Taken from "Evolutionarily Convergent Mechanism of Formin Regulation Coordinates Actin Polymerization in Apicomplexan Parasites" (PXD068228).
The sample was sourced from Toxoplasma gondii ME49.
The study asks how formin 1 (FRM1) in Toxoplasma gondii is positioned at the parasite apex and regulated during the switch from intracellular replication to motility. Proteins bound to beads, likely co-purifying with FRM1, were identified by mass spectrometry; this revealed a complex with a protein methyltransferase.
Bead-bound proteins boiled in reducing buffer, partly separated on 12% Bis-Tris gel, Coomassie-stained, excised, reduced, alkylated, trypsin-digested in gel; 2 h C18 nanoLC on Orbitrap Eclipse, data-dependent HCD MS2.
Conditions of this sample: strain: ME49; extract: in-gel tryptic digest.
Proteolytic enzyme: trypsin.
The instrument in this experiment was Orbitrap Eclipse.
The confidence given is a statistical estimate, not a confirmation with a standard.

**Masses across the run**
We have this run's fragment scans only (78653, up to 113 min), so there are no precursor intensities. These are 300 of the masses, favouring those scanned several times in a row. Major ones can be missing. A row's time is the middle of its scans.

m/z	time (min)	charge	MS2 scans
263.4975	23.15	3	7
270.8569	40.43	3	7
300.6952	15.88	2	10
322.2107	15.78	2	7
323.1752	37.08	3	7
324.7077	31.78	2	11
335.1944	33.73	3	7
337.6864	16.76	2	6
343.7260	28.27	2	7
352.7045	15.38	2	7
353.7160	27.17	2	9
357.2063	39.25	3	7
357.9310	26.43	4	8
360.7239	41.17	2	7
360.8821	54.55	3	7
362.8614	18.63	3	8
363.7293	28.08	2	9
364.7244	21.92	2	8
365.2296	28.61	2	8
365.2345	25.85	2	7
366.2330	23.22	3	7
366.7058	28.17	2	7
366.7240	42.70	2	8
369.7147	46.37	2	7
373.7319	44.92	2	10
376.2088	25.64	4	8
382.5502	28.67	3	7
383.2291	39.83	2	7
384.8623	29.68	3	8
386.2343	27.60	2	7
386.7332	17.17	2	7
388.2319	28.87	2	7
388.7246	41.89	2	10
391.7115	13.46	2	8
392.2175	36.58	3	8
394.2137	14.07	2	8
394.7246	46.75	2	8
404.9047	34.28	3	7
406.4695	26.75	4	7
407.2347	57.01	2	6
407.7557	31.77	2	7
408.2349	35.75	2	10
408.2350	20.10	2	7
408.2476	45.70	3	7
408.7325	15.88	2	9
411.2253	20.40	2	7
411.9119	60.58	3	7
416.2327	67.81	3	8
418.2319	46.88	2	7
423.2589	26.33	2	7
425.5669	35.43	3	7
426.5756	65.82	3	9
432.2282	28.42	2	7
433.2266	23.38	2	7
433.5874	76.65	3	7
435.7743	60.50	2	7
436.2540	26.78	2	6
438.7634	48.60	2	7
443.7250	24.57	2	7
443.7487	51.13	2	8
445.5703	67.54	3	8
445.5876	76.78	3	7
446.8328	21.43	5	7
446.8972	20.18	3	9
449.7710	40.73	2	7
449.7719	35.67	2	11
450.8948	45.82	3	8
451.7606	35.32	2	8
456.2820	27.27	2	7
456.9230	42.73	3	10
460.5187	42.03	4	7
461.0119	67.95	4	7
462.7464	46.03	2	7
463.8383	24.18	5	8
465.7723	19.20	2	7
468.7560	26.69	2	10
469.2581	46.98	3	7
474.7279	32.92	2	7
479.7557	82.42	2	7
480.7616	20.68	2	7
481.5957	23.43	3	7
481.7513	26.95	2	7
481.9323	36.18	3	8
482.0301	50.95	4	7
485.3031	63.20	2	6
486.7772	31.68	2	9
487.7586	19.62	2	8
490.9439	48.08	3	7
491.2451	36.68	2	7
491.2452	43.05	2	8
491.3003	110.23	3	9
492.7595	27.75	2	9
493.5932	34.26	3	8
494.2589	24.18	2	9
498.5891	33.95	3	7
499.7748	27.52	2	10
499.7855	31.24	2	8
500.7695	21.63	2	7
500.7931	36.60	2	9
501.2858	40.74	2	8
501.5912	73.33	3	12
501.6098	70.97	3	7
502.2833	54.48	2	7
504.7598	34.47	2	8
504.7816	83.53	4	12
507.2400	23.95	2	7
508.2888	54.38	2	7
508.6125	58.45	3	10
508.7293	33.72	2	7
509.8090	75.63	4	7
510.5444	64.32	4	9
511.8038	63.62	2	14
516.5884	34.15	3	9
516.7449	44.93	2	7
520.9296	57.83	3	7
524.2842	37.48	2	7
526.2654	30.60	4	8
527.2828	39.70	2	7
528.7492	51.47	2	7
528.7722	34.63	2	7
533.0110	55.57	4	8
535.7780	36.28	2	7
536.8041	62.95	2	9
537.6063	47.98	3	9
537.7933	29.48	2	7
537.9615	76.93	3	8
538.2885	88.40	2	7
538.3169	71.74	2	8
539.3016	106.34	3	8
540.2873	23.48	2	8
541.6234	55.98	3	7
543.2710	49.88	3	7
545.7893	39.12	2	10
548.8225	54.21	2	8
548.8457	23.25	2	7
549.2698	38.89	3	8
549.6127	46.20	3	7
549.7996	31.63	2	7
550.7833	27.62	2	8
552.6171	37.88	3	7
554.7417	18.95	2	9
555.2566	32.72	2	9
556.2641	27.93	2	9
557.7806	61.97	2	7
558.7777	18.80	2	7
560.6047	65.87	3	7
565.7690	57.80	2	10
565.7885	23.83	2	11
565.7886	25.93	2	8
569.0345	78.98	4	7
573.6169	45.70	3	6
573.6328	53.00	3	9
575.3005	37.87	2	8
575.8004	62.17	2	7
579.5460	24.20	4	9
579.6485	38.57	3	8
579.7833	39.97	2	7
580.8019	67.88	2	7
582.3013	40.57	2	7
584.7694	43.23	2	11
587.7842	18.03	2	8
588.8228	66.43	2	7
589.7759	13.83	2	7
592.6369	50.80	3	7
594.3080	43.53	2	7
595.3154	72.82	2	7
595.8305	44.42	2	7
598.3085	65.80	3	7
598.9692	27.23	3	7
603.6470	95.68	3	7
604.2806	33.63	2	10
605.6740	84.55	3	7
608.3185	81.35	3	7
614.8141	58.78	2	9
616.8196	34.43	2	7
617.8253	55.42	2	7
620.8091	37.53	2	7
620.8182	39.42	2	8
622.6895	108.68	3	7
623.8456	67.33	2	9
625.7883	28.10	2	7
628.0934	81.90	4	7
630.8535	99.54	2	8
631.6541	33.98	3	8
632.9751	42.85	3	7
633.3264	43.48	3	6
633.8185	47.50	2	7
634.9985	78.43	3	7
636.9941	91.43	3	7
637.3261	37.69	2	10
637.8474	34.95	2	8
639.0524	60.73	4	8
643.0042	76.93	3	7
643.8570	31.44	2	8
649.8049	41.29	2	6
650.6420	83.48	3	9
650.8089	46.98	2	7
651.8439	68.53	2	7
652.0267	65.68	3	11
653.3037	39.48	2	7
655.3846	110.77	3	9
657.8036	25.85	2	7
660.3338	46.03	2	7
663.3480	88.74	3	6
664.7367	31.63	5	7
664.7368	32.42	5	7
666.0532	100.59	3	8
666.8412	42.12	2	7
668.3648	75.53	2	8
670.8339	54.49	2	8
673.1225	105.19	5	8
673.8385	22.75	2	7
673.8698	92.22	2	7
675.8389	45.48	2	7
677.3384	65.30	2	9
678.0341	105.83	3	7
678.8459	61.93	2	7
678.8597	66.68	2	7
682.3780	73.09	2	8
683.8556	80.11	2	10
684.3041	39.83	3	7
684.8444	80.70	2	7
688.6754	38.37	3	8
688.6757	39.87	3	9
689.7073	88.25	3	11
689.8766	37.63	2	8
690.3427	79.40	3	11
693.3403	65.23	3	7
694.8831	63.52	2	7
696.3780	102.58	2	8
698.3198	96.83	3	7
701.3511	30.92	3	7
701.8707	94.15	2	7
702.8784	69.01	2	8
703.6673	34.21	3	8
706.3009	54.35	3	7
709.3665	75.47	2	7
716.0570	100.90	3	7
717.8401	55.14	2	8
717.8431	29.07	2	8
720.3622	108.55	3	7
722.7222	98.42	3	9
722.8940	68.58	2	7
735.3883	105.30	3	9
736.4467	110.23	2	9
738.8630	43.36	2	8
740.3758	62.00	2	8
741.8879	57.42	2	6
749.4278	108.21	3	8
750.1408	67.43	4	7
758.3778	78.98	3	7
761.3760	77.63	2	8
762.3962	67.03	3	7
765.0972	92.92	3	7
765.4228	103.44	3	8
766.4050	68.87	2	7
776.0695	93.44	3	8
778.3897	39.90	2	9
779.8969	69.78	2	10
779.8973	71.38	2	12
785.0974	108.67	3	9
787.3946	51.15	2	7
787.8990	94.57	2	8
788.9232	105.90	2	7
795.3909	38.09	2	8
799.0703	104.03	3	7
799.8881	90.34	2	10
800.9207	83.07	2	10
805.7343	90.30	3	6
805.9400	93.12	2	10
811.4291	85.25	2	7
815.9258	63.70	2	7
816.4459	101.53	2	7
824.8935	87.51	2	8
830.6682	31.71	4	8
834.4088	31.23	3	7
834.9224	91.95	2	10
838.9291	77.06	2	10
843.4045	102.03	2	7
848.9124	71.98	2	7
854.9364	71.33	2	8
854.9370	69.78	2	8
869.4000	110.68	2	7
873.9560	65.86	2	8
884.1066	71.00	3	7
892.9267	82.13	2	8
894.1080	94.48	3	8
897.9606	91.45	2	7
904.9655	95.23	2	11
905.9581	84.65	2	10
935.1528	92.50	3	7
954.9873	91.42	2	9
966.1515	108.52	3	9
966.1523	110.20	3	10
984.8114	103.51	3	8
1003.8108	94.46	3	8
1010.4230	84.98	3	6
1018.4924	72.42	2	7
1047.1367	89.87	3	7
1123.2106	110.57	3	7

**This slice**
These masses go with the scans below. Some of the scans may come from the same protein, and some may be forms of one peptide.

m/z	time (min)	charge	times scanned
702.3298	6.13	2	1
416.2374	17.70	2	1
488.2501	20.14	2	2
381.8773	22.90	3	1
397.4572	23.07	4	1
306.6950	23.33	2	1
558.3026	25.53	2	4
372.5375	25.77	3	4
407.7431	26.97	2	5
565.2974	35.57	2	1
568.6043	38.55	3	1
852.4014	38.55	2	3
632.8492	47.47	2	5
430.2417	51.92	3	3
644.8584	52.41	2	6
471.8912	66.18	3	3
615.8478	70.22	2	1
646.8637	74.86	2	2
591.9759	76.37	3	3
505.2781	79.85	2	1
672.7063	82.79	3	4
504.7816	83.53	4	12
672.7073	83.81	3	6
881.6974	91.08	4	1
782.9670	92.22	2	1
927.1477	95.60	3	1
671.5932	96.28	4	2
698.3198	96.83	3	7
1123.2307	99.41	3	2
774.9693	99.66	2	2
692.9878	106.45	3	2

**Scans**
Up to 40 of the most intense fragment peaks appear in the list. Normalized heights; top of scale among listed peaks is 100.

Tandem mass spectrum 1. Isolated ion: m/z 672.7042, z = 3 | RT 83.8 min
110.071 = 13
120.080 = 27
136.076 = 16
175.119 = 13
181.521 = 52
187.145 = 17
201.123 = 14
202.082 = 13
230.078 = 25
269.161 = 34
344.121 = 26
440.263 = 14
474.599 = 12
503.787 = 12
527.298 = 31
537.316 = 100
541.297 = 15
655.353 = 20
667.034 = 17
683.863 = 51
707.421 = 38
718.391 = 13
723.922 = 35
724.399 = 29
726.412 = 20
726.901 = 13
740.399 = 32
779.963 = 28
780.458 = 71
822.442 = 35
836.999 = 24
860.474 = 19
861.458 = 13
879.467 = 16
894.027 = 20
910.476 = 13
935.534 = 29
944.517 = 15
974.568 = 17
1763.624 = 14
Peak annotations: no assignments
What it could be: unknown

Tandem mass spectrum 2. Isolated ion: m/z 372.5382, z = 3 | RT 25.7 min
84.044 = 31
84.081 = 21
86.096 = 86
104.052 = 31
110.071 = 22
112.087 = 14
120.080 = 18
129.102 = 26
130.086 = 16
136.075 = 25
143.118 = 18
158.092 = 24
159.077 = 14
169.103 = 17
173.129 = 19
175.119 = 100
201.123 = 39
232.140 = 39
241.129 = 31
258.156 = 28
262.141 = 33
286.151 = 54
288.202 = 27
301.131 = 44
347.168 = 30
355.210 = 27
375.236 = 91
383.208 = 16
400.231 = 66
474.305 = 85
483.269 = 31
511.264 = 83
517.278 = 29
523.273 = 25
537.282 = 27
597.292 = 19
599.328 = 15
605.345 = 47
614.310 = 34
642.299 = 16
Peak annotations:
| m/z | ion |
|---|---|
| 175.119 | y_1 |
| 288.202 | y_2 |
| 375.236 | y_3 |
| 474.305 | y_4 |
| 605.345 | y_5 |
| 286.151 | b_2 |
| 383.208 | b_3 |
| 511.264 | b_4 |
| 642.299 | b_5 |
| 158.092 | y_1-NH3 |
| 258.156 | a_2 |
| 355.210 | a_3 |
| 483.269 | a_4 |
| 614.310 | a_5 |
| 173.129 | int. SL-CO |
| 201.123 | int. SL |
| 84.044 | imm(E-H2O) |
| 86.096 | imm(L/I) |
| 104.052 | imm(M) |
| 112.087 | imm(R-NH3) |
What it could be:
#1 REPQMVSLR: 0.99
Protein: Rhoptry kinase family protein ROP39 (ROP39, S8F1L0)

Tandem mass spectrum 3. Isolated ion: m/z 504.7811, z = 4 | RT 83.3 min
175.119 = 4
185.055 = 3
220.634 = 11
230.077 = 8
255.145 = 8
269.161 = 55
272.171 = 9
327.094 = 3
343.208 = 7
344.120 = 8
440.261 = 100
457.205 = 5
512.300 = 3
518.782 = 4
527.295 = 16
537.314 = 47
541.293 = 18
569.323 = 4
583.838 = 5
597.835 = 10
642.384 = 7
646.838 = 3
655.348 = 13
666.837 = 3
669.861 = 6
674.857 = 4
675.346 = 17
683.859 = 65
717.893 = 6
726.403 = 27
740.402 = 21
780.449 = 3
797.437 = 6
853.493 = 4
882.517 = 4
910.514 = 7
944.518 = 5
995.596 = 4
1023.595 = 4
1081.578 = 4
Peak annotations: no assignments
What it could be: no confident match

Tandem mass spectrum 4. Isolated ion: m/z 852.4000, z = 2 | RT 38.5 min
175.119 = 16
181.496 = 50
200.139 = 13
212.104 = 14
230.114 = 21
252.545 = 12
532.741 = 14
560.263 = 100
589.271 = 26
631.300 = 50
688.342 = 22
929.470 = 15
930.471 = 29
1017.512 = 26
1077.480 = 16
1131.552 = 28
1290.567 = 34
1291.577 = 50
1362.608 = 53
Peak annotations:
| m/z | ion |
|---|---|
| 175.119 | y_1 |
| 560.263 | y_4 |
| 631.300 | y_5 |
| 929.470 | y_8 |
| 1290.567 | y_11 |
| 230.114 | b_3 |
| 212.104 | b_3-H2O |
| 1291.577 | y_11 iso1 |
What it could be:
#1 GATLAC[+57.0215]NSANLAPC[+57.0215]QR: 0.90
Protein: Uncharacterized protein (TGME49_297900, S8GK08)

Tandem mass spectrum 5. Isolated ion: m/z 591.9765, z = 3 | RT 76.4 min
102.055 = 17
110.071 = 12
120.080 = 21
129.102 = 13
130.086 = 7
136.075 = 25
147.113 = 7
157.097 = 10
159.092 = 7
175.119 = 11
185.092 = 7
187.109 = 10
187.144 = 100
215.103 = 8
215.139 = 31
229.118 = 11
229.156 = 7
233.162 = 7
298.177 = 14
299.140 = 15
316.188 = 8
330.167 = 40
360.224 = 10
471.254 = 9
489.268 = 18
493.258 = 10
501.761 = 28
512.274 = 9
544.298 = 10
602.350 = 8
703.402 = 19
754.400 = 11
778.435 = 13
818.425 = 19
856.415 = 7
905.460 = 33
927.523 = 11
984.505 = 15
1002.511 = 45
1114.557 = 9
Peak annotations:
| m/z | ion |
|---|---|
| 147.113 | y_1 |
| 360.224 | y_3 |
| 489.268 | y_4 |
| 602.350 | y_5 |
| 703.402 | y_6 |
| 818.425 | y_7 |
| 905.460 | y_8 |
| 1002.511 | y_9 |
| 501.761 | y_9²⁺ |
| 215.139 | b_2 |
| 316.188 | b_3 |
| 544.298 | b_5 |
| 129.102 | y_1-H2O |
| 130.086 | y_1-NH3 |
| 229.156 | y_2-NH3 |
| 471.254 | y_4-H2O |
| 984.505 | y_9-H2O |
| 298.177 | b_3-H2O |
| 754.400 | b_7-H2O |
| 187.144 | a_2 |
| 157.097 | int. PS-CO |
| 185.092 | int. PS |
| 187.109 | int. DV-CO |
| 215.103 | int. DV |
| 229.118 | int. LD |
| 330.167 | int. TLD |
| 102.055 | imm(E) |
What it could be:
#1 TITLDVEPSDTIENVK: 0.99
Protein: Ribosomal-ubiquitin protein RPL40 (RPL40, A0A125YNY5)

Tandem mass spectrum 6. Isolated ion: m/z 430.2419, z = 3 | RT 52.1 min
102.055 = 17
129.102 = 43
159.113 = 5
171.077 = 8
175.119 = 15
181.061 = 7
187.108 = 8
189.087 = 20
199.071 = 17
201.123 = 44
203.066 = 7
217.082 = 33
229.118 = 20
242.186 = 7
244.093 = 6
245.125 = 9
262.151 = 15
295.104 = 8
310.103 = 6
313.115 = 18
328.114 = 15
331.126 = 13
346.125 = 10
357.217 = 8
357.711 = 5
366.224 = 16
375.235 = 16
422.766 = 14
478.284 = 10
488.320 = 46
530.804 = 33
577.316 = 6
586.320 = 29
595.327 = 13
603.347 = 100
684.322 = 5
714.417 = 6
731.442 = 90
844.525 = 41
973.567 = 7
Peak annotations:
| m/z | ion |
|---|---|
| 175.119 | y_1 |
| 262.151 | y_2 |
| 375.235 | y_3 |
| 488.320 | y_4 |
| 603.347 | y_5 |
| 731.442 | y_6 |
| 366.224 | y_6²⁺ |
| 844.525 | y_7 |
| 422.766 | y_7²⁺ |
| 973.567 | y_8 |
| 530.804 | y_9²⁺ |
| 595.327 | y_10²⁺ |
| 229.118 | b_2 |
| 245.125 | y_2-NH3 |
| 586.320 | y_5-NH3 |
| 714.417 | y_6-NH3 |
| 357.217 | y_6-H2O²⁺ |
| 357.711 | y_6-NH3²⁺ |
| 478.284 | y_8-H2O²⁺ |
| 201.123 | a_2 |
| 189.087 | int. ES-CO |
| 199.071 | int. ES-H2O |
| 217.082 | int. ES |
| 242.186 | int. IK |
| 328.114 | int. ESE-H2O |
| 346.125 | int. ESE |
| 102.055 | imm(E) |
What it could be:
#1 VESEIKDLISR: 0.99
Protein: Rhoptry kinase family protein ROP39 (ROP39, S8F1L0)

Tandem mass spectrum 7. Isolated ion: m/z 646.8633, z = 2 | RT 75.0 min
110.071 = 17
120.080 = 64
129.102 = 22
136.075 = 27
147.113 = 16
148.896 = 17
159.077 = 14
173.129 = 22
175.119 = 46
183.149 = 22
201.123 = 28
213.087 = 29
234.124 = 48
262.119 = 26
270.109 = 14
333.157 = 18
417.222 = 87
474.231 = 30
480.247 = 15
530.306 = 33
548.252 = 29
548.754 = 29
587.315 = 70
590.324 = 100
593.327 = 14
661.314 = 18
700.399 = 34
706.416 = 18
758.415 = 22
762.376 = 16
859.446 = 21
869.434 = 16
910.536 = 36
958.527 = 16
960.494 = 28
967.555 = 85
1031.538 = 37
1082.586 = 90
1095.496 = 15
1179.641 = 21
Peak annotations:
| m/z | ion |
|---|---|
| 175.119 | y_1 |
| 474.231 | y_4 |
| 587.315 | y_5 |
| 700.399 | y_6 |
| 910.536 | y_8 |
| 967.555 | y_9 |
| 1082.586 | y_10 |
| 1179.641 | y_11 |
| 590.324 | y_11²⁺ |
| 480.247 | b_5 |
| 593.327 | b_6 |
| 706.416 | b_7 |
| 183.149 | a_2 |
| 173.129 | int. LS-CO |
| 201.123 | int. LS |
| 213.087 | int. PD |
| 270.109 | int. PDG |
What it could be:
#1 LPDGPLILSPDR: 0.99
Protein: phosphatidate phosphatase (TGME49_230690, S8F688)

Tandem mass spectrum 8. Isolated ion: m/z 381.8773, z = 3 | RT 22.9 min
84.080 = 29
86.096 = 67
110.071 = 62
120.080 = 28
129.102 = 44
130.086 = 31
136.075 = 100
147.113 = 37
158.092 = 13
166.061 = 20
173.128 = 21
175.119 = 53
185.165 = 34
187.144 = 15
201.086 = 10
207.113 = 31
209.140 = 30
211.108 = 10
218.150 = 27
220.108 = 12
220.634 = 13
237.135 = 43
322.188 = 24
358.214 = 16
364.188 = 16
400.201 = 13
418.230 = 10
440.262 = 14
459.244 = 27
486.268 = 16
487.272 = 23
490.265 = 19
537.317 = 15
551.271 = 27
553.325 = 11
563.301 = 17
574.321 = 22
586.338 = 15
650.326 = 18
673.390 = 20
Peak annotations:
| m/z | ion |
|---|---|
| 147.113 | y_1 |
| 218.150 | y_2 |
| 418.230 | y_4 |
| 574.321 | y_6 |
| 673.390 | y_7 |
| 129.102 | y_1-H2O |
| 130.086 | y_1-NH3 |
| 207.113 | a_2 |
| 400.201 | int. YVH |
| 84.080 | imm(K-NH3) |
| 110.071 | imm(H) |
| 136.075 | imm(Y) |
What it could be:
#1 AYVHVGVAEAK: 0.99
Protein: phosphatidate phosphatase (TGME49_230690, S8F688)

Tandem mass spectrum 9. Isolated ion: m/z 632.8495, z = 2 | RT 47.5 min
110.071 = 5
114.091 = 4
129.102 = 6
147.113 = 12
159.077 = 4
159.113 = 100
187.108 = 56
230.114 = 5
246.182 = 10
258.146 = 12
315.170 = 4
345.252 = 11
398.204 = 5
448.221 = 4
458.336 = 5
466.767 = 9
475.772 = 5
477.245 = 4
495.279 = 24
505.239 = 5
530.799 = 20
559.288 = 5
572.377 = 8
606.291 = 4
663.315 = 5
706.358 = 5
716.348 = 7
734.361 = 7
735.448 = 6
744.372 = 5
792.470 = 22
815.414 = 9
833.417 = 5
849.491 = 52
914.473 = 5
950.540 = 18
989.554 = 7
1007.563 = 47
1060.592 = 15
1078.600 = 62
Peak annotations:
| m/z | ion |
|---|---|
| 147.113 | y_1 |
| 246.182 | y_2 |
| 345.252 | y_3 |
| 458.336 | y_4 |
| 572.377 | y_5 |
| 735.448 | y_6 |
| 792.470 | y_7 |
| 849.491 | y_8 |
| 950.540 | y_9 |
| 475.772 | y_9²⁺ |
| 1007.563 | y_10 |
| 1078.600 | y_11 |
| 187.108 | b_2 |
| 258.146 | b_3 |
| 315.170 | b_4 |
| 129.102 | y_1-H2O |
| 466.767 | y_9-H2O²⁺ |
| 989.554 | y_10-H2O |
| 495.279 | y_10-H2O²⁺ |
| 1060.592 | y_11-H2O |
| 530.799 | y_11-H2O²⁺ |
| 398.204 | b_5-H2O |
| 159.113 | a_2 |
| 159.077 | int. GT |
| 230.114 | int. AGT |
| 448.221 | int. GYNI |
What it could be:
#1 SVAGTGGYNIVVK: 0.99
Protein: Rhoptry kinase family protein ROP39 (ROP39, S8F1L0)

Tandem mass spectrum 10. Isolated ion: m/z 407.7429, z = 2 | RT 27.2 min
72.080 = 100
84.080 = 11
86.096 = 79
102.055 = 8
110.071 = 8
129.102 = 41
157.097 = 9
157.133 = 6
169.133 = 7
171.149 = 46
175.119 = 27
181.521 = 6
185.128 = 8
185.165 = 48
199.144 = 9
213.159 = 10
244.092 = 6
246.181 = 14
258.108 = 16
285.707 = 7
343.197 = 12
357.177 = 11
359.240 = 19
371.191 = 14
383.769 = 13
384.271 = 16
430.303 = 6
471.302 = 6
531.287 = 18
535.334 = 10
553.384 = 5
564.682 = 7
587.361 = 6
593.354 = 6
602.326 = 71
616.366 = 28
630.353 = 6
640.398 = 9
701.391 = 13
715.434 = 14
Peak annotations:
| m/z | ion |
|---|---|
| 175.119 | y_1 |
| 359.240 | y_3 |
| 531.287 | y_5 |
| 602.326 | y_6 |
| 701.391 | y_7 |
| 213.159 | b_2 |
| 185.165 | a_2 |
| 157.133 | int. AL-CO |
| 185.128 | int. AL |
| 244.092 | int. AGD |
| 357.177 | int. GDAL |
| 72.080 | imm(V) |
| 86.096 | imm(L/I) |
What it could be:
#1 LVAGDALR: 0.99
Protein: phosphatidate phosphatase (TGME49_230690, S8F688)

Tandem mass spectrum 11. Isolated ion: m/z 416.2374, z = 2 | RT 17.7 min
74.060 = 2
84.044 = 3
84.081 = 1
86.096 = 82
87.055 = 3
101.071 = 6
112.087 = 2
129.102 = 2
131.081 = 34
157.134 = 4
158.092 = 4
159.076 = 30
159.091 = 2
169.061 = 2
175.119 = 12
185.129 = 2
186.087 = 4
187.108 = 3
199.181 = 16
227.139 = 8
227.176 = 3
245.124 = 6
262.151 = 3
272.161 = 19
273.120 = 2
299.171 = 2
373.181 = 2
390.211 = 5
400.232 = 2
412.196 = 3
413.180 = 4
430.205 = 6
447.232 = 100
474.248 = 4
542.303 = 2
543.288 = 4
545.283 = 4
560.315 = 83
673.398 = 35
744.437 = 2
Peak annotations:
| m/z | ion |
|---|---|
| 175.119 | y_1 |
| 262.151 | y_2 |
| 390.211 | y_3 |
| 447.232 | y_4 |
| 560.315 | y_5 |
| 673.398 | y_6 |
| 744.437 | y_7 |
| 159.076 | b_2 |
| 272.161 | b_3 |
| 158.092 | y_1-NH3 |
| 245.124 | y_2-NH3 |
| 373.181 | y_3-NH3 |
| 430.205 | y_4-NH3 |
| 542.303 | y_5-H2O |
| 543.288 | y_5-NH3 |
| 131.081 | a_2 |
| 157.134 | int. AL-CO |
| 185.129 | int. AL |
| 186.087 | int. GQ |
| 199.181 | int. LL-CO |
| 227.176 | int. LL |
| 273.120 | int. GQS |
| 299.171 | int. LGQ |
| 84.044 | imm(Q-NH3) |
| 86.096 | imm(L/I) |
| 101.071 | imm(Q) |
| 112.087 | imm(R-NH3) |
What it could be:
#1 SALLGQSR: 0.99
Protein: Rhoptry kinase family protein ROP39 (ROP39, S8F1L0)

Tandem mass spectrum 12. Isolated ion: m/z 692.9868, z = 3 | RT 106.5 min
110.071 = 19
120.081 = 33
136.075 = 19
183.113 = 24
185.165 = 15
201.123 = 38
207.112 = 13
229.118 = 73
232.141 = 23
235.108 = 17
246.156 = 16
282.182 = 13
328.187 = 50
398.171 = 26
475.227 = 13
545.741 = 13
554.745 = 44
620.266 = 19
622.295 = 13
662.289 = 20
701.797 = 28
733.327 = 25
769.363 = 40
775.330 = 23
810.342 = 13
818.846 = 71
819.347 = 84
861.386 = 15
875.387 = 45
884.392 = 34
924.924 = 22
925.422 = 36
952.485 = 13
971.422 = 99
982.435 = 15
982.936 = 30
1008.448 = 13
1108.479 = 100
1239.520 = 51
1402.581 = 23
Peak annotations:
| m/z | ion |
|---|---|
| 232.141 | y_2 |
| 475.227 | y_4 |
| 622.295 | y_5 |
| 769.363 | y_6 |
| 884.392 | y_7 |
| 971.422 | y_8 |
| 1108.479 | y_9 |
| 554.745 | y_9²⁺ |
| 1239.520 | y_10 |
| 620.266 | y_10²⁺ |
| 1402.581 | y_11 |
| 701.797 | y_11²⁺ |
| 775.330 | y_12²⁺ |
| 818.846 | y_13²⁺ |
| 875.387 | y_14²⁺ |
| 924.924 | y_15²⁺ |
| 982.435 | y_16²⁺ |
| 229.118 | b_2 |
| 328.187 | b_3 |
| 545.741 | y_9-H2O²⁺ |
| 201.123 | a_2 |
| 207.112 | int. SF-CO |
| 235.108 | int. SF |
| 398.171 | int. SFY |
| 110.071 | imm(H) |
| 120.081 | imm(F) |
| 136.075 | imm(Y) |
| 819.347 | y_13²⁺ iso1 |
| 925.422 | y_15²⁺ iso1 |
| 982.936 | y_16²⁺ iso1 |
What it could be:
#1 LDVLSFYMHSDFFNEGR: 0.99
Protein: Rhoptry kinase family protein ROP39 (ROP39, S8F1L0)

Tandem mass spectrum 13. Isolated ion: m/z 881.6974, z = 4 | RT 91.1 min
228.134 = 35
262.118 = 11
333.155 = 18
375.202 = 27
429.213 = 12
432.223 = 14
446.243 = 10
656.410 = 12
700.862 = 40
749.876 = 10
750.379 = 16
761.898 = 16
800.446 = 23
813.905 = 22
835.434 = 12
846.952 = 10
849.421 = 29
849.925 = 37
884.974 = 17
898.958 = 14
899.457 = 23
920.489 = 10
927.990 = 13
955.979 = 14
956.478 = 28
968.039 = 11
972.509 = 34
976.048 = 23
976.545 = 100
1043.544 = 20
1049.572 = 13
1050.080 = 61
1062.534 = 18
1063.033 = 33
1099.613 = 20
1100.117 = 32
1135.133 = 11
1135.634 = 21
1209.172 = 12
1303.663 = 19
Peak annotations:
| m/z | ion |
|---|---|
| 656.410 | y_6 |
| 972.509 | y_10 |
| 1043.544 | y_11 |
| 1303.663 | y_13 |
| 700.862 | y_14²⁺ |
| 749.876 | b_14²⁺ |
| 813.905 | b_15²⁺ |
| 849.421 | b_16²⁺ |
| 898.958 | b_17²⁺ |
| 955.979 | b_19²⁺ |
| 1062.534 | b_22²⁺ |
| 228.134 | int. AVG |
| 429.213 | int. PPYA |
| 750.379 | b_14²⁺ iso1 |
| 849.925 | b_16²⁺ iso1 |
| 899.457 | b_17²⁺ iso1 |
| 956.478 | b_19²⁺ iso1 |
| 1063.033 | b_22²⁺ iso1 |
What it could be:
#1 REPSVGSPGHFSFLQAVGGVGGPPYAGDGSPLLASR: 0.90
Protein: Rhoptry kinase family protein ROP39 (ROP39, S8F1L0)

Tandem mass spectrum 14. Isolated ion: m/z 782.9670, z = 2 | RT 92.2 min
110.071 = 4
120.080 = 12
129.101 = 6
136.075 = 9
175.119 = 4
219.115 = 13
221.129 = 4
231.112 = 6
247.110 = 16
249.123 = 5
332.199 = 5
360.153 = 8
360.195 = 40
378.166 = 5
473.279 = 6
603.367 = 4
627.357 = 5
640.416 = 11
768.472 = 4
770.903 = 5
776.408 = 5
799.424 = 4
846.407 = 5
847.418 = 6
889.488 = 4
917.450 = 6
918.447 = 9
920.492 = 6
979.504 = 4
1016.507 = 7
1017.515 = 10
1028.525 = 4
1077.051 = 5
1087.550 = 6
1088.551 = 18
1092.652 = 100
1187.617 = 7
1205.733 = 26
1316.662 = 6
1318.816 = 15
Peak annotations:
| m/z | ion |
|---|---|
| 175.119 | y_1 |
| 640.416 | y_6 |
| 768.472 | y_7 |
| 1092.652 | y_10 |
| 1205.733 | y_11 |
| 603.367 | y_11²⁺ |
| 1318.816 | y_12 |
| 247.110 | b_2 |
| 360.195 | b_3 |
| 473.279 | b_4 |
| 219.115 | a_2 |
| 332.199 | a_3 |
What it could be:
#1 M[+15.9949]VILPNLQPLVVGR: 0.90
Protein: Uncharacterized protein (TGME49_297900, S8GK08)
Probable co-eluting peptide: FTEVAVAYEYLMK, charge 2, m/z 782.39; its peaks: b_2 249.123, b_3 378.166, y_6 846.407, y_8 1016.507, y_9 1087.550

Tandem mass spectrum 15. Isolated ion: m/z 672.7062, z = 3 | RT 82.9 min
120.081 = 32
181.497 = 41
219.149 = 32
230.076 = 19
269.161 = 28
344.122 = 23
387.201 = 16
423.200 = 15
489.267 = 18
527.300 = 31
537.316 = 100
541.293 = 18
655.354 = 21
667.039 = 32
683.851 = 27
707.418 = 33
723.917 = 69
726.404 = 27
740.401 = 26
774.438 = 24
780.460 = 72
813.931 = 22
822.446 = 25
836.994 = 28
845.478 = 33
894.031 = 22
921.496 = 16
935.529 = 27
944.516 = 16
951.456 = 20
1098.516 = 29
Peak annotations:
| m/z | ion |
|---|---|
| 944.516 | b_10 |
| 921.496 | b_18²⁺ |
| 667.039 | precursor-NH3³⁺ |
| 120.081 | imm(F) |
What it could be:
#1 SSVSAVASRVLSRSVAFHR: 0.55
#2 something unlisted: 0.45

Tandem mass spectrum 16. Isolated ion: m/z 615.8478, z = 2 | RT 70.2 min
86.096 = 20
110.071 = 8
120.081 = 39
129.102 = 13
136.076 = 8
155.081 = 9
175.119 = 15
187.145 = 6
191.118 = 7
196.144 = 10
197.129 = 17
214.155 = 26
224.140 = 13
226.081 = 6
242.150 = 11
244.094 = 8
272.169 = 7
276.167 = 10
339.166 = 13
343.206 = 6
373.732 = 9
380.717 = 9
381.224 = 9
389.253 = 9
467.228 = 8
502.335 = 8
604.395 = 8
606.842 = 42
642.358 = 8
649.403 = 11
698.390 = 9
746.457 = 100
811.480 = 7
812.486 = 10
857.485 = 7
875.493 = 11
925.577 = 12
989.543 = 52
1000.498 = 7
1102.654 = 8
Peak annotations:
| m/z | ion |
|---|---|
| 175.119 | y_1 |
| 276.167 | y_2 |
| 389.253 | y_3 |
| 502.335 | y_4 |
| 649.403 | y_5 |
| 746.457 | y_6 |
| 373.732 | y_6²⁺ |
| 875.493 | y_7 |
| 989.543 | y_8 |
| 242.150 | b_2 |
| 857.485 | y_7-H2O |
| 224.140 | b_2-H2O |
| 339.166 | b_3-NH3 |
| 467.228 | b_4-H2O |
| 214.155 | a_2 |
| 606.842 | precursor-H2O²⁺ |
| 226.081 | int. NE-H2O |
| 244.094 | int. NE |
| 86.096 | imm(L/I) |
| 120.081 | imm(F) |
What it could be:
#1 QLNEPFLITR: 0.99
Protein: Uncharacterized protein (TGME49_297900, S8GK08)

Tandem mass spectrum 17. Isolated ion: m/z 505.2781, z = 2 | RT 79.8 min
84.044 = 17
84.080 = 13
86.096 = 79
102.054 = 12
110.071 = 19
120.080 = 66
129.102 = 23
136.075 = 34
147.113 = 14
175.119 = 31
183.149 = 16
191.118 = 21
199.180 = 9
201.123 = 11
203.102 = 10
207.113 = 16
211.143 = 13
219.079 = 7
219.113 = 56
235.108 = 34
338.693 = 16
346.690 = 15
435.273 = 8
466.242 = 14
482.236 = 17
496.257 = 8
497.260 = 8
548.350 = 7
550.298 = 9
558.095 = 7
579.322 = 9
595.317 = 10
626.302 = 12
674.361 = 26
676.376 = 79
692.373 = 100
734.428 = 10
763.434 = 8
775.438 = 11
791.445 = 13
Peak annotations:
| m/z | ion |
|---|---|
| 175.119 | y_1 |
| 482.236 | y_4 |
| 595.317 | y_5 |
| 692.373 | y_6 |
| 346.690 | y_6²⁺ |
| 791.445 | y_7 |
| 219.113 | b_2 |
| 674.361 | y_6-H2O |
| 191.118 | a_2 |
| 183.149 | int. PL-CO |
| 211.143 | int. PL |
| 86.096 | imm(L/I) |
| 120.080 | imm(F) |
| 136.075 | imm(Y) |
What it could be:
#1 FAVPLYSGR: 0.99
Protein: Rhoptry kinase family protein ROP39 (ROP39, S8F1L0)

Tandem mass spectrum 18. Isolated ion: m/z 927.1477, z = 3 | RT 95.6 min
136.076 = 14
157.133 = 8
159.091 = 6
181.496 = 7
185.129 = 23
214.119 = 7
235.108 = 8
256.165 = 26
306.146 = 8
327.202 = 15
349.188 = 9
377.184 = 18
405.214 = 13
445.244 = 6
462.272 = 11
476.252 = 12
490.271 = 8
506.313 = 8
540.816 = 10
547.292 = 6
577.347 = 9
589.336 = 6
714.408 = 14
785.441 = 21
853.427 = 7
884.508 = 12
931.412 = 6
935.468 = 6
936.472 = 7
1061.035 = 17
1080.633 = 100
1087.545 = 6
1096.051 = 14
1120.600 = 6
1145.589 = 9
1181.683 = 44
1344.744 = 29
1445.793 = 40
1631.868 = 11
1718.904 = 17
Peak annotations:
| m/z | ion |
|---|---|
| 506.313 | y_4 |
| 577.347 | y_5 |
| 714.408 | y_6 |
| 785.441 | y_7 |
| 884.508 | y_8 |
| 1080.633 | y_10 |
| 540.816 | y_10²⁺ |
| 1181.683 | y_11 |
| 1344.744 | y_12 |
| 1445.793 | y_13 |
| 1631.868 | y_14 |
| 1718.904 | y_15 |
| 1096.051 | y_20²⁺ |
| 1145.589 | y_21²⁺ |
| 185.129 | b_2 |
| 256.165 | b_3 |
| 327.202 | b_4 |
| 490.271 | b_5 |
| 589.336 | b_6 |
| 1087.545 | y_20-NH3²⁺ |
| 157.133 | a_2 |
| 462.272 | a_5 |
| 214.119 | int. AAA |
| 235.108 | int. AY |
| 306.146 | int. AAY |
| 377.184 | int. AAAY |
| 405.214 | int. AAYV |
| 136.076 | imm(Y) |
| 159.091 | imm(W) |
What it could be:
#1 IAAAYVAADSQSWTYTPVVAHAFLAR: 0.99
Protein: Uncharacterized protein (TGME49_297900, S8GK08)

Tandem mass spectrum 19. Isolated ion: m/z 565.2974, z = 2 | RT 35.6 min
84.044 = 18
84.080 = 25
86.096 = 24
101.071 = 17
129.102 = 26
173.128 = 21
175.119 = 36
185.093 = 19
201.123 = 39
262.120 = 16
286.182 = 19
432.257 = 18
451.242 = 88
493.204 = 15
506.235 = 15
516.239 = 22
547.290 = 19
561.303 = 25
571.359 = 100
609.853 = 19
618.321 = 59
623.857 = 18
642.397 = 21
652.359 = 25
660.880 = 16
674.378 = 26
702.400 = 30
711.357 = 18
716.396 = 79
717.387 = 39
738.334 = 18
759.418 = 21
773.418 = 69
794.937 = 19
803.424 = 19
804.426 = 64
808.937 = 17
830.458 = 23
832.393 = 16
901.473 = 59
Peak annotations:
| m/z | ion |
|---|---|
| 175.119 | y_1 |
| 547.290 | y_5 |
| 618.321 | y_6 |
| 717.387 | y_7 |
| 804.426 | y_8 |
| 901.473 | y_9 |
| 451.242 | y_9²⁺ |
| 201.123 | a_2 |
| 84.044 | imm(E-H2O) |
What it could be:
#1 EVPSVAGDVTR: 0.98
Protein: phosphatidate phosphatase (TGME49_230690, S8F688)

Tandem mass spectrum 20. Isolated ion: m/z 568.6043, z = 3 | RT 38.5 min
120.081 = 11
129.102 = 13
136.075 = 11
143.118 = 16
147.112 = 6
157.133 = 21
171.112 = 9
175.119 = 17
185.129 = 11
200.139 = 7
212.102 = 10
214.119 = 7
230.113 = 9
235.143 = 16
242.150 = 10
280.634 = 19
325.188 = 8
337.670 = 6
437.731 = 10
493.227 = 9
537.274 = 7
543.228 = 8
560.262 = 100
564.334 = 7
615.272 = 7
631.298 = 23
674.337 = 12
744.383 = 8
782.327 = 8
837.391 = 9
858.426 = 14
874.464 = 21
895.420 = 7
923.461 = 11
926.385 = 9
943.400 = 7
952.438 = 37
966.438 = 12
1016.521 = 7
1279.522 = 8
Same neutral mass as scan 4, in a different charge state and at about the same time. The peaks in common include scan 4's b_3, y_1, y_4 and y_5.
Peak annotations:
| m/z | ion |
|---|---|
| 175.119 | y_1 |
| 560.262 | y_4 |
| 280.634 | y_4²⁺ |
| 631.298 | y_5 |
| 744.383 | y_6 |
| 858.426 | y_7 |
| 230.113 | b_3 |
| 212.102 | b_3-H2O |
| 325.188 | b_4-H2O |
| 943.400 | b_10-NH3 |
| 157.133 | int. LA-CO |
| 185.129 | int. LA |
What it could be:
#1 GATLAC[+57.0215]NSANLAPC[+57.0215]QR: 0.90
Protein: Uncharacterized protein (TGME49_297900, S8GK08)

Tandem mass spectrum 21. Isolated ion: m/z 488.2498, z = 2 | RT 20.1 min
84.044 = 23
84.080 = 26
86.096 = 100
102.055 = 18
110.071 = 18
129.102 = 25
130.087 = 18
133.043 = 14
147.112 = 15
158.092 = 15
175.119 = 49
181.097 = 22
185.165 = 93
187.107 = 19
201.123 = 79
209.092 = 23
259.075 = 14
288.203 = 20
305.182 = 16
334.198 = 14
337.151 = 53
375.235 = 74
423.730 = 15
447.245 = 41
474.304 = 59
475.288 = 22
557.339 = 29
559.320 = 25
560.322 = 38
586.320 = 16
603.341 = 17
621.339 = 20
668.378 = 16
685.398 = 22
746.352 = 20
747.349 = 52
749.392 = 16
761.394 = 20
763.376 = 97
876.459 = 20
Compared with scan 2, the neutral mass is about 140.11 Da lighter. Shared peaks include scan 2's y_1, y_2, y_3 and y_4.
Peak annotations:
| m/z | ion |
|---|---|
| 175.119 | y_1 |
| 288.203 | y_2 |
| 375.235 | y_3 |
| 474.304 | y_4 |
| 621.339 | y_5 |
| 749.392 | y_6 |
| 423.730 | y_7²⁺ |
| 158.092 | y_1-NH3 |
| 557.339 | y_5-CH4SO |
| 685.398 | y_6-CH4SO |
| 209.092 | b_2-H2O |
| 337.151 | b_3-H2O |
| 102.055 | a_1 |
| 84.044 | imm(E-H2O) |
| 86.096 | imm(L/I) |
What it could be:
#1 EPQM[+15.9949]VSLR: 0.99
Protein: Rhoptry kinase family protein ROP39 (ROP39, S8F1L0)

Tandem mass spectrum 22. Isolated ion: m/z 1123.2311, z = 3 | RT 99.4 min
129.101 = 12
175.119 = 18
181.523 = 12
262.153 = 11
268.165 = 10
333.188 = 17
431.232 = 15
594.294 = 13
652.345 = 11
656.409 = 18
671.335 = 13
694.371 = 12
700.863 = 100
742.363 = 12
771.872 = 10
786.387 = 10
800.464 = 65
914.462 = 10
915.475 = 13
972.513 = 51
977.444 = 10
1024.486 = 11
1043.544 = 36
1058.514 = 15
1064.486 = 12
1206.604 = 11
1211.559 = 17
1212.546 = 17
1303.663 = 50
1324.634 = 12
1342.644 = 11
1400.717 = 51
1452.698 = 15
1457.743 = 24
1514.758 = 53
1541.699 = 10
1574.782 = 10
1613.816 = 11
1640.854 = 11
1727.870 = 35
Against scan 13, this peptide measures about 156.09 Da lighter. Shared peaks include scan 13's y_6, y_10, y_11, y_13 and y_14²⁺.
Peak annotations:
| m/z | ion |
|---|---|
| 175.119 | y_1 |
| 262.153 | y_2 |
| 333.188 | y_3 |
| 656.409 | y_6 |
| 800.464 | y_8 |
| 972.513 | y_10 |
| 1043.544 | y_11 |
| 1206.604 | y_12 |
| 1303.663 | y_13 |
| 1400.717 | y_14 |
| 700.863 | y_14²⁺ |
| 1457.743 | y_15 |
| 1514.758 | y_16 |
| 1613.816 | y_17 |
| 1727.870 | y_19 |
| 1342.644 | b_13 |
| 977.444 | b_10-H2O |
| 1064.486 | b_11-H2O |
| 1211.559 | b_12-H2O |
| 1324.634 | b_13-H2O |
| 1452.698 | b_14-H2O |
| 1024.486 | b_22-NH3²⁺ |
What it could be:
#1 EPSVGSPGHFSFLQAVGGVGGPPYAGDGSPLLASR: 0.90
Protein: Rhoptry kinase family protein ROP39 (ROP39, S8F1L0)

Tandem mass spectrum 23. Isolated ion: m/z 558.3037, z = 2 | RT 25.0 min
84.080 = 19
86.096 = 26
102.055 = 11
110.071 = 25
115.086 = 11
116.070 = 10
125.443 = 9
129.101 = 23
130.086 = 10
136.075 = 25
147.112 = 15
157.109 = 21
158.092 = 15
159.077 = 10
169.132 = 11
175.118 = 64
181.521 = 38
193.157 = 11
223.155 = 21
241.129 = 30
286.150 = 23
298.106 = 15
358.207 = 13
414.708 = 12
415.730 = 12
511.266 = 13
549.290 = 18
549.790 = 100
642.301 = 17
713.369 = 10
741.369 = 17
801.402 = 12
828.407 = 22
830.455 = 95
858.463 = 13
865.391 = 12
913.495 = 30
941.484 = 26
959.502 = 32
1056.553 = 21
Same neutral mass as scan 2, at another charge. Recurring here: that scan's b_2, b_4, b_5 and y_1.
Peak annotations:
| m/z | ion |
|---|---|
| 175.118 | y_1 |
| 830.455 | y_7 |
| 415.730 | y_7²⁺ |
| 959.502 | y_8 |
| 286.150 | b_2 |
| 511.266 | b_4 |
| 642.301 | b_5 |
| 741.369 | b_6 |
| 828.407 | b_7 |
| 414.708 | b_7²⁺ |
| 941.484 | b_8 |
| 157.109 | y_1-H2O |
| 158.092 | y_1-NH3 |
| 358.207 | y_3-NH3 |
| 713.369 | a_6 |
| 913.495 | a_8 |
| 549.790 | precursor-NH3²⁺ |
| 86.096 | imm(L/I) |
| 102.055 | imm(E) |
What it could be:
#1 REPQMVSLR: 0.99
Protein: Rhoptry kinase family protein ROP39 (ROP39, S8F1L0)

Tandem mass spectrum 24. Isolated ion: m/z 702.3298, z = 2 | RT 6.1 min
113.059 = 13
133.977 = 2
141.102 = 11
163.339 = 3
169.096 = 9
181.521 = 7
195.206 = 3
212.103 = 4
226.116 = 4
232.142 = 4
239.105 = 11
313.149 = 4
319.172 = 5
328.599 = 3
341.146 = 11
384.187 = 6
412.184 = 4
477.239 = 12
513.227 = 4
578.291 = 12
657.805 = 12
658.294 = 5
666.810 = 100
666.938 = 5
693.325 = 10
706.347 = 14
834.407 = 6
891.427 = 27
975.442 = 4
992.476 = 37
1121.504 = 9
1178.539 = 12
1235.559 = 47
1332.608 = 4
Peak annotations:
| m/z | ion |
|---|---|
| 232.142 | y_2 |
| 319.172 | y_3 |
| 477.239 | y_5 |
| 578.291 | y_6 |
| 706.347 | y_7 |
| 834.407 | y_8 |
| 891.427 | y_9 |
| 992.476 | y_10 |
| 1121.504 | y_11 |
| 1178.539 | y_12 |
| 1235.559 | y_13 |
| 1332.608 | y_14 |
| 666.810 | y_14²⁺ |
| 169.096 | b_2 |
| 226.116 | b_3 |
| 412.184 | b_5 |
| 513.227 | b_6 |
| 975.442 | y_10-NH3 |
| 657.805 | y_14-H2O²⁺ |
| 658.294 | y_14-NH3²⁺ |
| 141.102 | a_2 |
| 384.187 | a_5 |
| 693.325 | precursor-H2O²⁺ |
| 212.103 | int. PGG |
| 341.146 | int. PGGE |
What it could be:
#1 APGGETGQQTGTSGR: 0.99
Protein: Rhoptry kinase family protein ROP39 (ROP39, S8F1L0)

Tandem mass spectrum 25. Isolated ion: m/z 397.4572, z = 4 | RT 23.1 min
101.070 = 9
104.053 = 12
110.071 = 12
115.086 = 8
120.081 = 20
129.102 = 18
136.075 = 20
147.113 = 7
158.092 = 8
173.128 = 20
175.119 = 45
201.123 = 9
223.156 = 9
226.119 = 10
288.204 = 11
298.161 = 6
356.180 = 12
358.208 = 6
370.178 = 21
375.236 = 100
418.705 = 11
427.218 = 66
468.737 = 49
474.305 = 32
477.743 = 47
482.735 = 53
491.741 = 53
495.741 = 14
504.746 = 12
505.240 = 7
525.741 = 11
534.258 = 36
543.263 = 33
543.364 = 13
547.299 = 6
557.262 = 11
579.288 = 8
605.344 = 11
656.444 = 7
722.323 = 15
Against scan 2, the neutral mass is about 471.21 Da heavier. The peaks in common include scan 2's y_1, y_2, y_3, y_4 and y_5.
Peak annotations:
| m/z | ion |
|---|---|
| 175.119 | y_1 |
| 288.204 | y_2 |
| 375.236 | y_3 |
| 474.305 | y_4 |
| 605.344 | y_5 |
| 491.741 | b_8²⁺ |
| 557.262 | b_9²⁺ |
| 158.092 | y_1-NH3 |
| 358.208 | y_3-NH3 |
| 370.178 | b_6-H2O²⁺ |
| 418.705 | b_7-H2O²⁺ |
| 482.735 | b_8-H2O²⁺ |
| 173.128 | int. SL-CO |
| 201.123 | int. SL |
| 226.119 | int. PQ |
| 543.263 | int. PQMVS |
| 101.070 | imm(Q) |
| 104.053 | imm(M) |
What it could be:
#1 EEGRREPQMVSLR: 0.90
Protein: Rhoptry kinase family protein ROP39 (ROP39, S8F1L0)

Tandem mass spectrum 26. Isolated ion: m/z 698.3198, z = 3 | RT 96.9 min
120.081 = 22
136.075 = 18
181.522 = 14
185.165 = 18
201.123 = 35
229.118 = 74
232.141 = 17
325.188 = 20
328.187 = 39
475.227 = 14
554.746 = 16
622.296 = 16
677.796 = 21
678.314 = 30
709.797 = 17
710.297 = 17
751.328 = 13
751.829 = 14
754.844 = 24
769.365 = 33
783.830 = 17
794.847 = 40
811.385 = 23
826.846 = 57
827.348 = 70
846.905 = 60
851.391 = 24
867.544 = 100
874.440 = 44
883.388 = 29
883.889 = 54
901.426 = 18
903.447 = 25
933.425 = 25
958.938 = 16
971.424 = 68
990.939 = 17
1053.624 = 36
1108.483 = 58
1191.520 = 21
Against scan 12, the neutral mass is about 16.00 Da heavier. The peaks in common include scan 12's b_3, y_2, y_4, y_5, y_6, y_8, y_9 and y_9²⁺. Moved by the same mass, divided by the ion's charge: scan 12's y_11²⁺ to 709.797, y_13²⁺ to 826.846, y_14²⁺ to 883.388.
Peak annotations:
| m/z | ion |
|---|---|
| 232.141 | y_2 |
| 475.227 | y_4 |
| 622.296 | y_5 |
| 769.365 | y_6 |
| 971.424 | y_8 |
| 1108.483 | y_9 |
| 554.746 | y_9²⁺ |
| 709.797 | y_11²⁺ |
| 826.846 | y_13²⁺ |
| 883.388 | y_14²⁺ |
| 229.118 | b_2 |
| 328.187 | b_3 |
| 1191.520 | y_10-CH4SO |
| 677.796 | y_11-CH4SO²⁺ |
| 794.847 | y_13-CH4SO²⁺ |
| 851.391 | y_14-CH4SO²⁺ |
| 201.123 | a_2 |
| 120.081 | imm(F) |
| 136.075 | imm(Y) |
| 710.297 | y_11²⁺ iso1 |
| 827.348 | y_13²⁺ iso1 |
| 883.889 | y_14²⁺ iso1 |
What it could be:
#1 LDVLSFYM[+15.9949]HSDFFNEGR: 0.99
Protein: Rhoptry kinase family protein ROP39 (ROP39, S8F1L0)

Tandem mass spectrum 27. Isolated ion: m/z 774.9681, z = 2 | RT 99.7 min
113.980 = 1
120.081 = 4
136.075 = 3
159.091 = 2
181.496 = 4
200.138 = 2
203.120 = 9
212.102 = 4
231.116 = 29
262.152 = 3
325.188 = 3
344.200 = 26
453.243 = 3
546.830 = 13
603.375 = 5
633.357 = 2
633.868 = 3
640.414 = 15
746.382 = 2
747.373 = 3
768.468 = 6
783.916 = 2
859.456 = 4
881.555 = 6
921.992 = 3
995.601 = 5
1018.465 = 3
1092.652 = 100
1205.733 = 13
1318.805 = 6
Compared with scan 14, the neutral mass is about 16.00 Da lighter. Shared peaks include that scan's y_6, y_7, y_10, y_11, y_11²⁺ and y_12. Shifted by that mass: scan 14's b_2 to 231.116, b_3 to 344.200.
Peak annotations:
| m/z | ion |
|---|---|
| 640.414 | y_6 |
| 768.468 | y_7 |
| 881.555 | y_8 |
| 995.601 | y_9 |
| 1092.652 | y_10 |
| 546.830 | y_10²⁺ |
| 1205.733 | y_11 |
| 603.375 | y_11²⁺ |
| 1318.805 | y_12 |
| 231.116 | b_2 |
| 344.200 | b_3 |
| 203.120 | a_2 |
| 212.102 | int. PN |
| 325.188 | int. LPN |
| 453.243 | int. PNLQ |
What it could be:
#1 MVILPNLQPLVVGR: 0.99
Protein: Uncharacterized protein (TGME49_297900, S8GK08)

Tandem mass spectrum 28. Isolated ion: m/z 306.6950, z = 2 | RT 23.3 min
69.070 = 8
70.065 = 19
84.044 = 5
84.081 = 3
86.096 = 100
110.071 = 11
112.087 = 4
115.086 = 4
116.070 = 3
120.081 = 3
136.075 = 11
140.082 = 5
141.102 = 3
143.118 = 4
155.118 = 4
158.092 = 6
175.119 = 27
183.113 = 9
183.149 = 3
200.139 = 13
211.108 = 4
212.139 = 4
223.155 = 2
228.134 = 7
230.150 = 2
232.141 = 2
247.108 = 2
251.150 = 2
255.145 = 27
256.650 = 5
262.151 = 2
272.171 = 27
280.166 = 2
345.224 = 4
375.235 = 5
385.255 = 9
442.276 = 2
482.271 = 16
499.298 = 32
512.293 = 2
Peak annotations: no assignments
What it could be: none found

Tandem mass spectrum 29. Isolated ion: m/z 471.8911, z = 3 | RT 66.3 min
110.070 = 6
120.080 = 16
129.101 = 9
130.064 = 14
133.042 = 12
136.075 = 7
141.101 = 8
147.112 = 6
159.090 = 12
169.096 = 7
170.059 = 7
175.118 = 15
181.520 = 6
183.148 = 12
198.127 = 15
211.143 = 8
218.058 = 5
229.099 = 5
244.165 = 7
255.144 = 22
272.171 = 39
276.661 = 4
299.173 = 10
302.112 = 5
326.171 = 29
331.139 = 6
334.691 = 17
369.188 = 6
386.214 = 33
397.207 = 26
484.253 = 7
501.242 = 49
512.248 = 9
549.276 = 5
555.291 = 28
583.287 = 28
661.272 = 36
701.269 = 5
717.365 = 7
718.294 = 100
Peak annotations:
| m/z | ion |
|---|---|
| 175.118 | y_1 |
| 272.171 | y_2 |
| 386.214 | y_3 |
| 501.242 | y_4 |
| 661.272 | y_5 |
| 331.139 | y_5²⁺ |
| 718.294 | y_6 |
| 169.096 | b_2 |
| 397.207 | b_4 |
| 583.287 | b_5 |
| 255.144 | y_2-NH3 |
| 369.188 | y_3-NH3 |
| 701.269 | y_6-NH3 |
| 141.101 | a_2 |
| 555.291 | a_5 |
| 183.148 | int. PI-CO |
| 211.143 | int. PI |
| 218.058 | int. GC[+57.0215] |
| 302.112 | int. DW |
| 326.171 | int. PID |
| 512.248 | int. PIDW |
| 133.042 | imm(C(cam)) |
| 159.090 | imm(W) |
What it could be:
#1 APIDWIGC[+57.0215]DNPR: 0.99
Protein: Rhoptry kinase family protein ROP39 (ROP39, S8F1L0)

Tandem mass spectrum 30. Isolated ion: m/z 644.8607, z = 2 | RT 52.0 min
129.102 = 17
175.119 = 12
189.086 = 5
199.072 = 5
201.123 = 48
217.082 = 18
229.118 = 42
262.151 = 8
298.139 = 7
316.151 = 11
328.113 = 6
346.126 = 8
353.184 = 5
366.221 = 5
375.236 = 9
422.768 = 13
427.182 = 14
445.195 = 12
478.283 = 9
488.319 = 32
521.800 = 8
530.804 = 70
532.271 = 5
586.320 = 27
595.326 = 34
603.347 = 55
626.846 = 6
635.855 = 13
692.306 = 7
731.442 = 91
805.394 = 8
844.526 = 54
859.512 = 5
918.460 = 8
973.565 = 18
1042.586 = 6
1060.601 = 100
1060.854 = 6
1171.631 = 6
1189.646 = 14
The same neutral mass as scan 6, in a different charge state and at about the same time. Recurring here: scan 6's y_5, y_6, y_6²⁺, y_7, y_7²⁺, y_8, y_9²⁺ and y_10²⁺.
Peak annotations:
| m/z | ion |
|---|---|
| 175.119 | y_1 |
| 262.151 | y_2 |
| 375.236 | y_3 |
| 488.319 | y_4 |
| 603.347 | y_5 |
| 731.442 | y_6 |
| 366.221 | y_6²⁺ |
| 844.526 | y_7 |
| 422.768 | y_7²⁺ |
| 973.565 | y_8 |
| 1060.601 | y_9 |
| 530.804 | y_9²⁺ |
| 1189.646 | y_10 |
| 595.326 | y_10²⁺ |
| 229.118 | b_2 |
| 316.151 | b_3 |
| 445.195 | b_4 |
| 586.320 | y_5-NH3 |
| 478.283 | y_8-H2O²⁺ |
| 1042.586 | y_9-H2O |
| 521.800 | y_9-H2O²⁺ |
| 1171.631 | y_10-H2O |
| 298.139 | b_3-H2O |
| 427.182 | b_4-H2O |
| 201.123 | a_2 |
| 635.855 | precursor-H2O²⁺ |
| 189.086 | int. ES-CO |
| 199.072 | int. ES-H2O |
| 217.082 | int. ES |
| 328.113 | int. ESE-H2O |
| 346.126 | int. ESE |
What it could be:
#1 VESEIKDLISR: 0.99
Protein: Rhoptry kinase family protein ROP39 (ROP39, S8F1L0)

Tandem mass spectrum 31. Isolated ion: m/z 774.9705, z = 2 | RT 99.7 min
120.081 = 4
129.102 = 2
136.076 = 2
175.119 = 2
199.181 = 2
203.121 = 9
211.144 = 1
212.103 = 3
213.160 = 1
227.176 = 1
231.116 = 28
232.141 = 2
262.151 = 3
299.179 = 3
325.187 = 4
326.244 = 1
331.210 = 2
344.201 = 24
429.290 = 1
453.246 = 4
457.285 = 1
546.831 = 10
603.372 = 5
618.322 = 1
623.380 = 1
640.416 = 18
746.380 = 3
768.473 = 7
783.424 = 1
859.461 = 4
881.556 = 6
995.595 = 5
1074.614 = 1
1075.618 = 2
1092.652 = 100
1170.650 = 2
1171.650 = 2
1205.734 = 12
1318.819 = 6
Same precursor as scan 27 and at about the same time. The peaks in common include that scan's y_7, y_8, y_9, y_10, y_10²⁺, y_11, y_11²⁺ and y_12.
Peak annotations:
| m/z | ion |
|---|---|
| 175.119 | y_1 |
| 232.141 | y_2 |
| 331.210 | y_3 |
| 640.416 | y_6 |
| 768.473 | y_7 |
| 881.556 | y_8 |
| 995.595 | y_9 |
| 1092.652 | y_10 |
| 546.831 | y_10²⁺ |
| 1205.734 | y_11 |
| 603.372 | y_11²⁺ |
| 1318.819 | y_12 |
| 231.116 | b_2 |
| 344.201 | b_3 |
| 457.285 | b_4 |
| 1075.618 | y_10-NH3 |
| 203.121 | a_2 |
| 429.290 | a_4 |
| 199.181 | int. IL-CO |
| 211.144 | int. LP |
| 212.103 | int. PN |
| 213.160 | int. VI |
| 227.176 | int. IL |
| 325.187 | int. LPN |
| 326.244 | int. VIL |
| 453.246 | int. PNLQ |
What it could be:
#1 MVILPNLQPLVVGR: 0.99
Protein: Uncharacterized protein (TGME49_297900, S8GK08)

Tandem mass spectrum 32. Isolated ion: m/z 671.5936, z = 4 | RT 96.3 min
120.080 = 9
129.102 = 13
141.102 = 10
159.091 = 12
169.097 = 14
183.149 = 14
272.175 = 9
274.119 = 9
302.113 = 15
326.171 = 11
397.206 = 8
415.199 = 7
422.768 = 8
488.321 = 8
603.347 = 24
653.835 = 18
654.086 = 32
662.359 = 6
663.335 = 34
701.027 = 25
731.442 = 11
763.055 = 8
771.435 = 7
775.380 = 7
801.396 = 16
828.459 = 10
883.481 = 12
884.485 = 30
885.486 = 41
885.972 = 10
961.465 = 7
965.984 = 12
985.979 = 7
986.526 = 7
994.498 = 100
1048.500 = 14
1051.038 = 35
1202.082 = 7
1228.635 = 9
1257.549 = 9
Against scan 29, this peptide measures about 1269.69 Da heavier. The peaks in common include that scan's b_2 and b_4. Shifted by that mass, divided by the ion's charge: that scan's y_5²⁺ to 965.984 (y_16²⁺ here).
Peak annotations:
| m/z | ion |
|---|---|
| 488.321 | y_4 |
| 603.347 | y_5 |
| 731.442 | y_6 |
| 422.768 | y_7²⁺ |
| 771.435 | y_13²⁺ |
| 828.459 | y_14²⁺ |
| 885.972 | y_15²⁺ |
| 965.984 | y_16²⁺ |
| 994.498 | y_17²⁺ |
| 663.335 | y_17³⁺ |
| 1051.038 | y_18²⁺ |
| 701.027 | y_18³⁺ |
| 763.055 | y_19³⁺ |
| 801.396 | y_20³⁺ |
| 653.835 | y_22⁴⁺ |
| 169.097 | b_2 |
| 397.206 | b_4 |
| 985.979 | y_17-NH3²⁺ |
| 141.102 | a_2 |
| 274.119 | int. DW-CO |
| 302.113 | int. DW |
| 326.171 | int. PID |
| 415.199 | int. IDW |
| 159.091 | imm(W) |
| 654.086 | y_22⁴⁺ iso1 |
What it could be:
#1 APIDWIGC[+57.0215]DNPRVESEIKDLISR: 0.99
Protein: Rhoptry kinase family protein ROP39 (ROP39, S8F1L0)

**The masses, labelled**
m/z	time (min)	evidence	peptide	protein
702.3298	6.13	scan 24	APGGETGQQTGTSGR	ROP39
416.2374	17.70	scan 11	SALLGQSR	ROP39
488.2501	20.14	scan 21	EPQM[+15.9949]VSLR	ROP39
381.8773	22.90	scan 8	AYVHVGVAEAK	phosphatidate phosphatase (S8F688)
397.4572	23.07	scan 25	EEGRREPQMVSLR	ROP39
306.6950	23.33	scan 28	unassigned	-
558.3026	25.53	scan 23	REPQMVSLR	ROP39
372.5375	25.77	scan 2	REPQMVSLR	ROP39
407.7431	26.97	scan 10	LVAGDALR	phosphatidate phosphatase (S8F688)
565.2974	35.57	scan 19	EVPSVAGDVTR	phosphatidate phosphatase (S8F688)
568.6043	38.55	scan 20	GATLAC[+57.0215]NSANLAPC[+57.0215]QR	Uncharacterized protein (S8GK08)
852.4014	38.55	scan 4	GATLAC[+57.0215]NSANLAPC[+57.0215]QR	Uncharacterized protein (S8GK08)
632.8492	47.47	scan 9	SVAGTGGYNIVVK	ROP39
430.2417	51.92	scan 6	VESEIKDLISR	ROP39
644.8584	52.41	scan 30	VESEIKDLISR	ROP39
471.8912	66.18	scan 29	APIDWIGC[+57.0215]DNPR	ROP39
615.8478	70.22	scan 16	QLNEPFLITR	Uncharacterized protein (S8GK08)
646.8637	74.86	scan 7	LPDGPLILSPDR	phosphatidate phosphatase (S8F688)
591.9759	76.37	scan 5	TITLDVEPSDTIENVK	RPL40
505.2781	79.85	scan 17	FAVPLYSGR	ROP39
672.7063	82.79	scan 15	SSVSAVASRVLSRSVAFHR (uncertain)	-
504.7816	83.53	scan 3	unassigned	-
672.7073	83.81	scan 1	unassigned	-
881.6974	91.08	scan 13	REPSVGSPGHFSFLQAVGGVGGPPYAGDGSPLLASR	ROP39
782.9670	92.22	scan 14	M[+15.9949]VILPNLQPLVVGR	Uncharacterized protein (S8GK08)
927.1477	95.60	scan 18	IAAAYVAADSQSWTYTPVVAHAFLAR	Uncharacterized protein (S8GK08)
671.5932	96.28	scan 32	APIDWIGC[+57.0215]DNPRVESEIKDLISR	ROP39
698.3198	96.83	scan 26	LDVLSFYM[+15.9949]HSDFFNEGR	ROP39
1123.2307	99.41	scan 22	EPSVGSPGHFSFLQAVGGVGGPPYAGDGSPLLASR	ROP39
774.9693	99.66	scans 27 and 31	MVILPNLQPLVVGR	Uncharacterized protein (S8GK08)
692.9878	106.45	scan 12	LDVLSFYMHSDFFNEGR	ROP39

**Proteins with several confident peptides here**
- Scans 2, 6, 9, 11, 12, 13, 17, 21, 22, 23, 24, 25, 26, 29, 30 and 32: 13 peptides of Rhoptry kinase family protein ROP39 (ROP39, S8F1L0). These scans cover residues 94-129, 206-218, 245-259, 271-283, 333-341, 346-353, 518-540 and 550-566 of its 588 residues.
- Scans 4, 14, 16, 18, 20, 27 and 31: 4 peptides of Uncharacterized protein (TGME49_297900, S8GK08). These scans cover residues 588-603, 638-647, 662-687 and 713-726 of its 763 residues.
- Scans 7, 8, 10 and 19: 4 peptides of phosphatidate phosphatase (TGME49_230690, S8F688). These scans cover residues 175-193, 622-633 and 682-692 of its 1575 residues.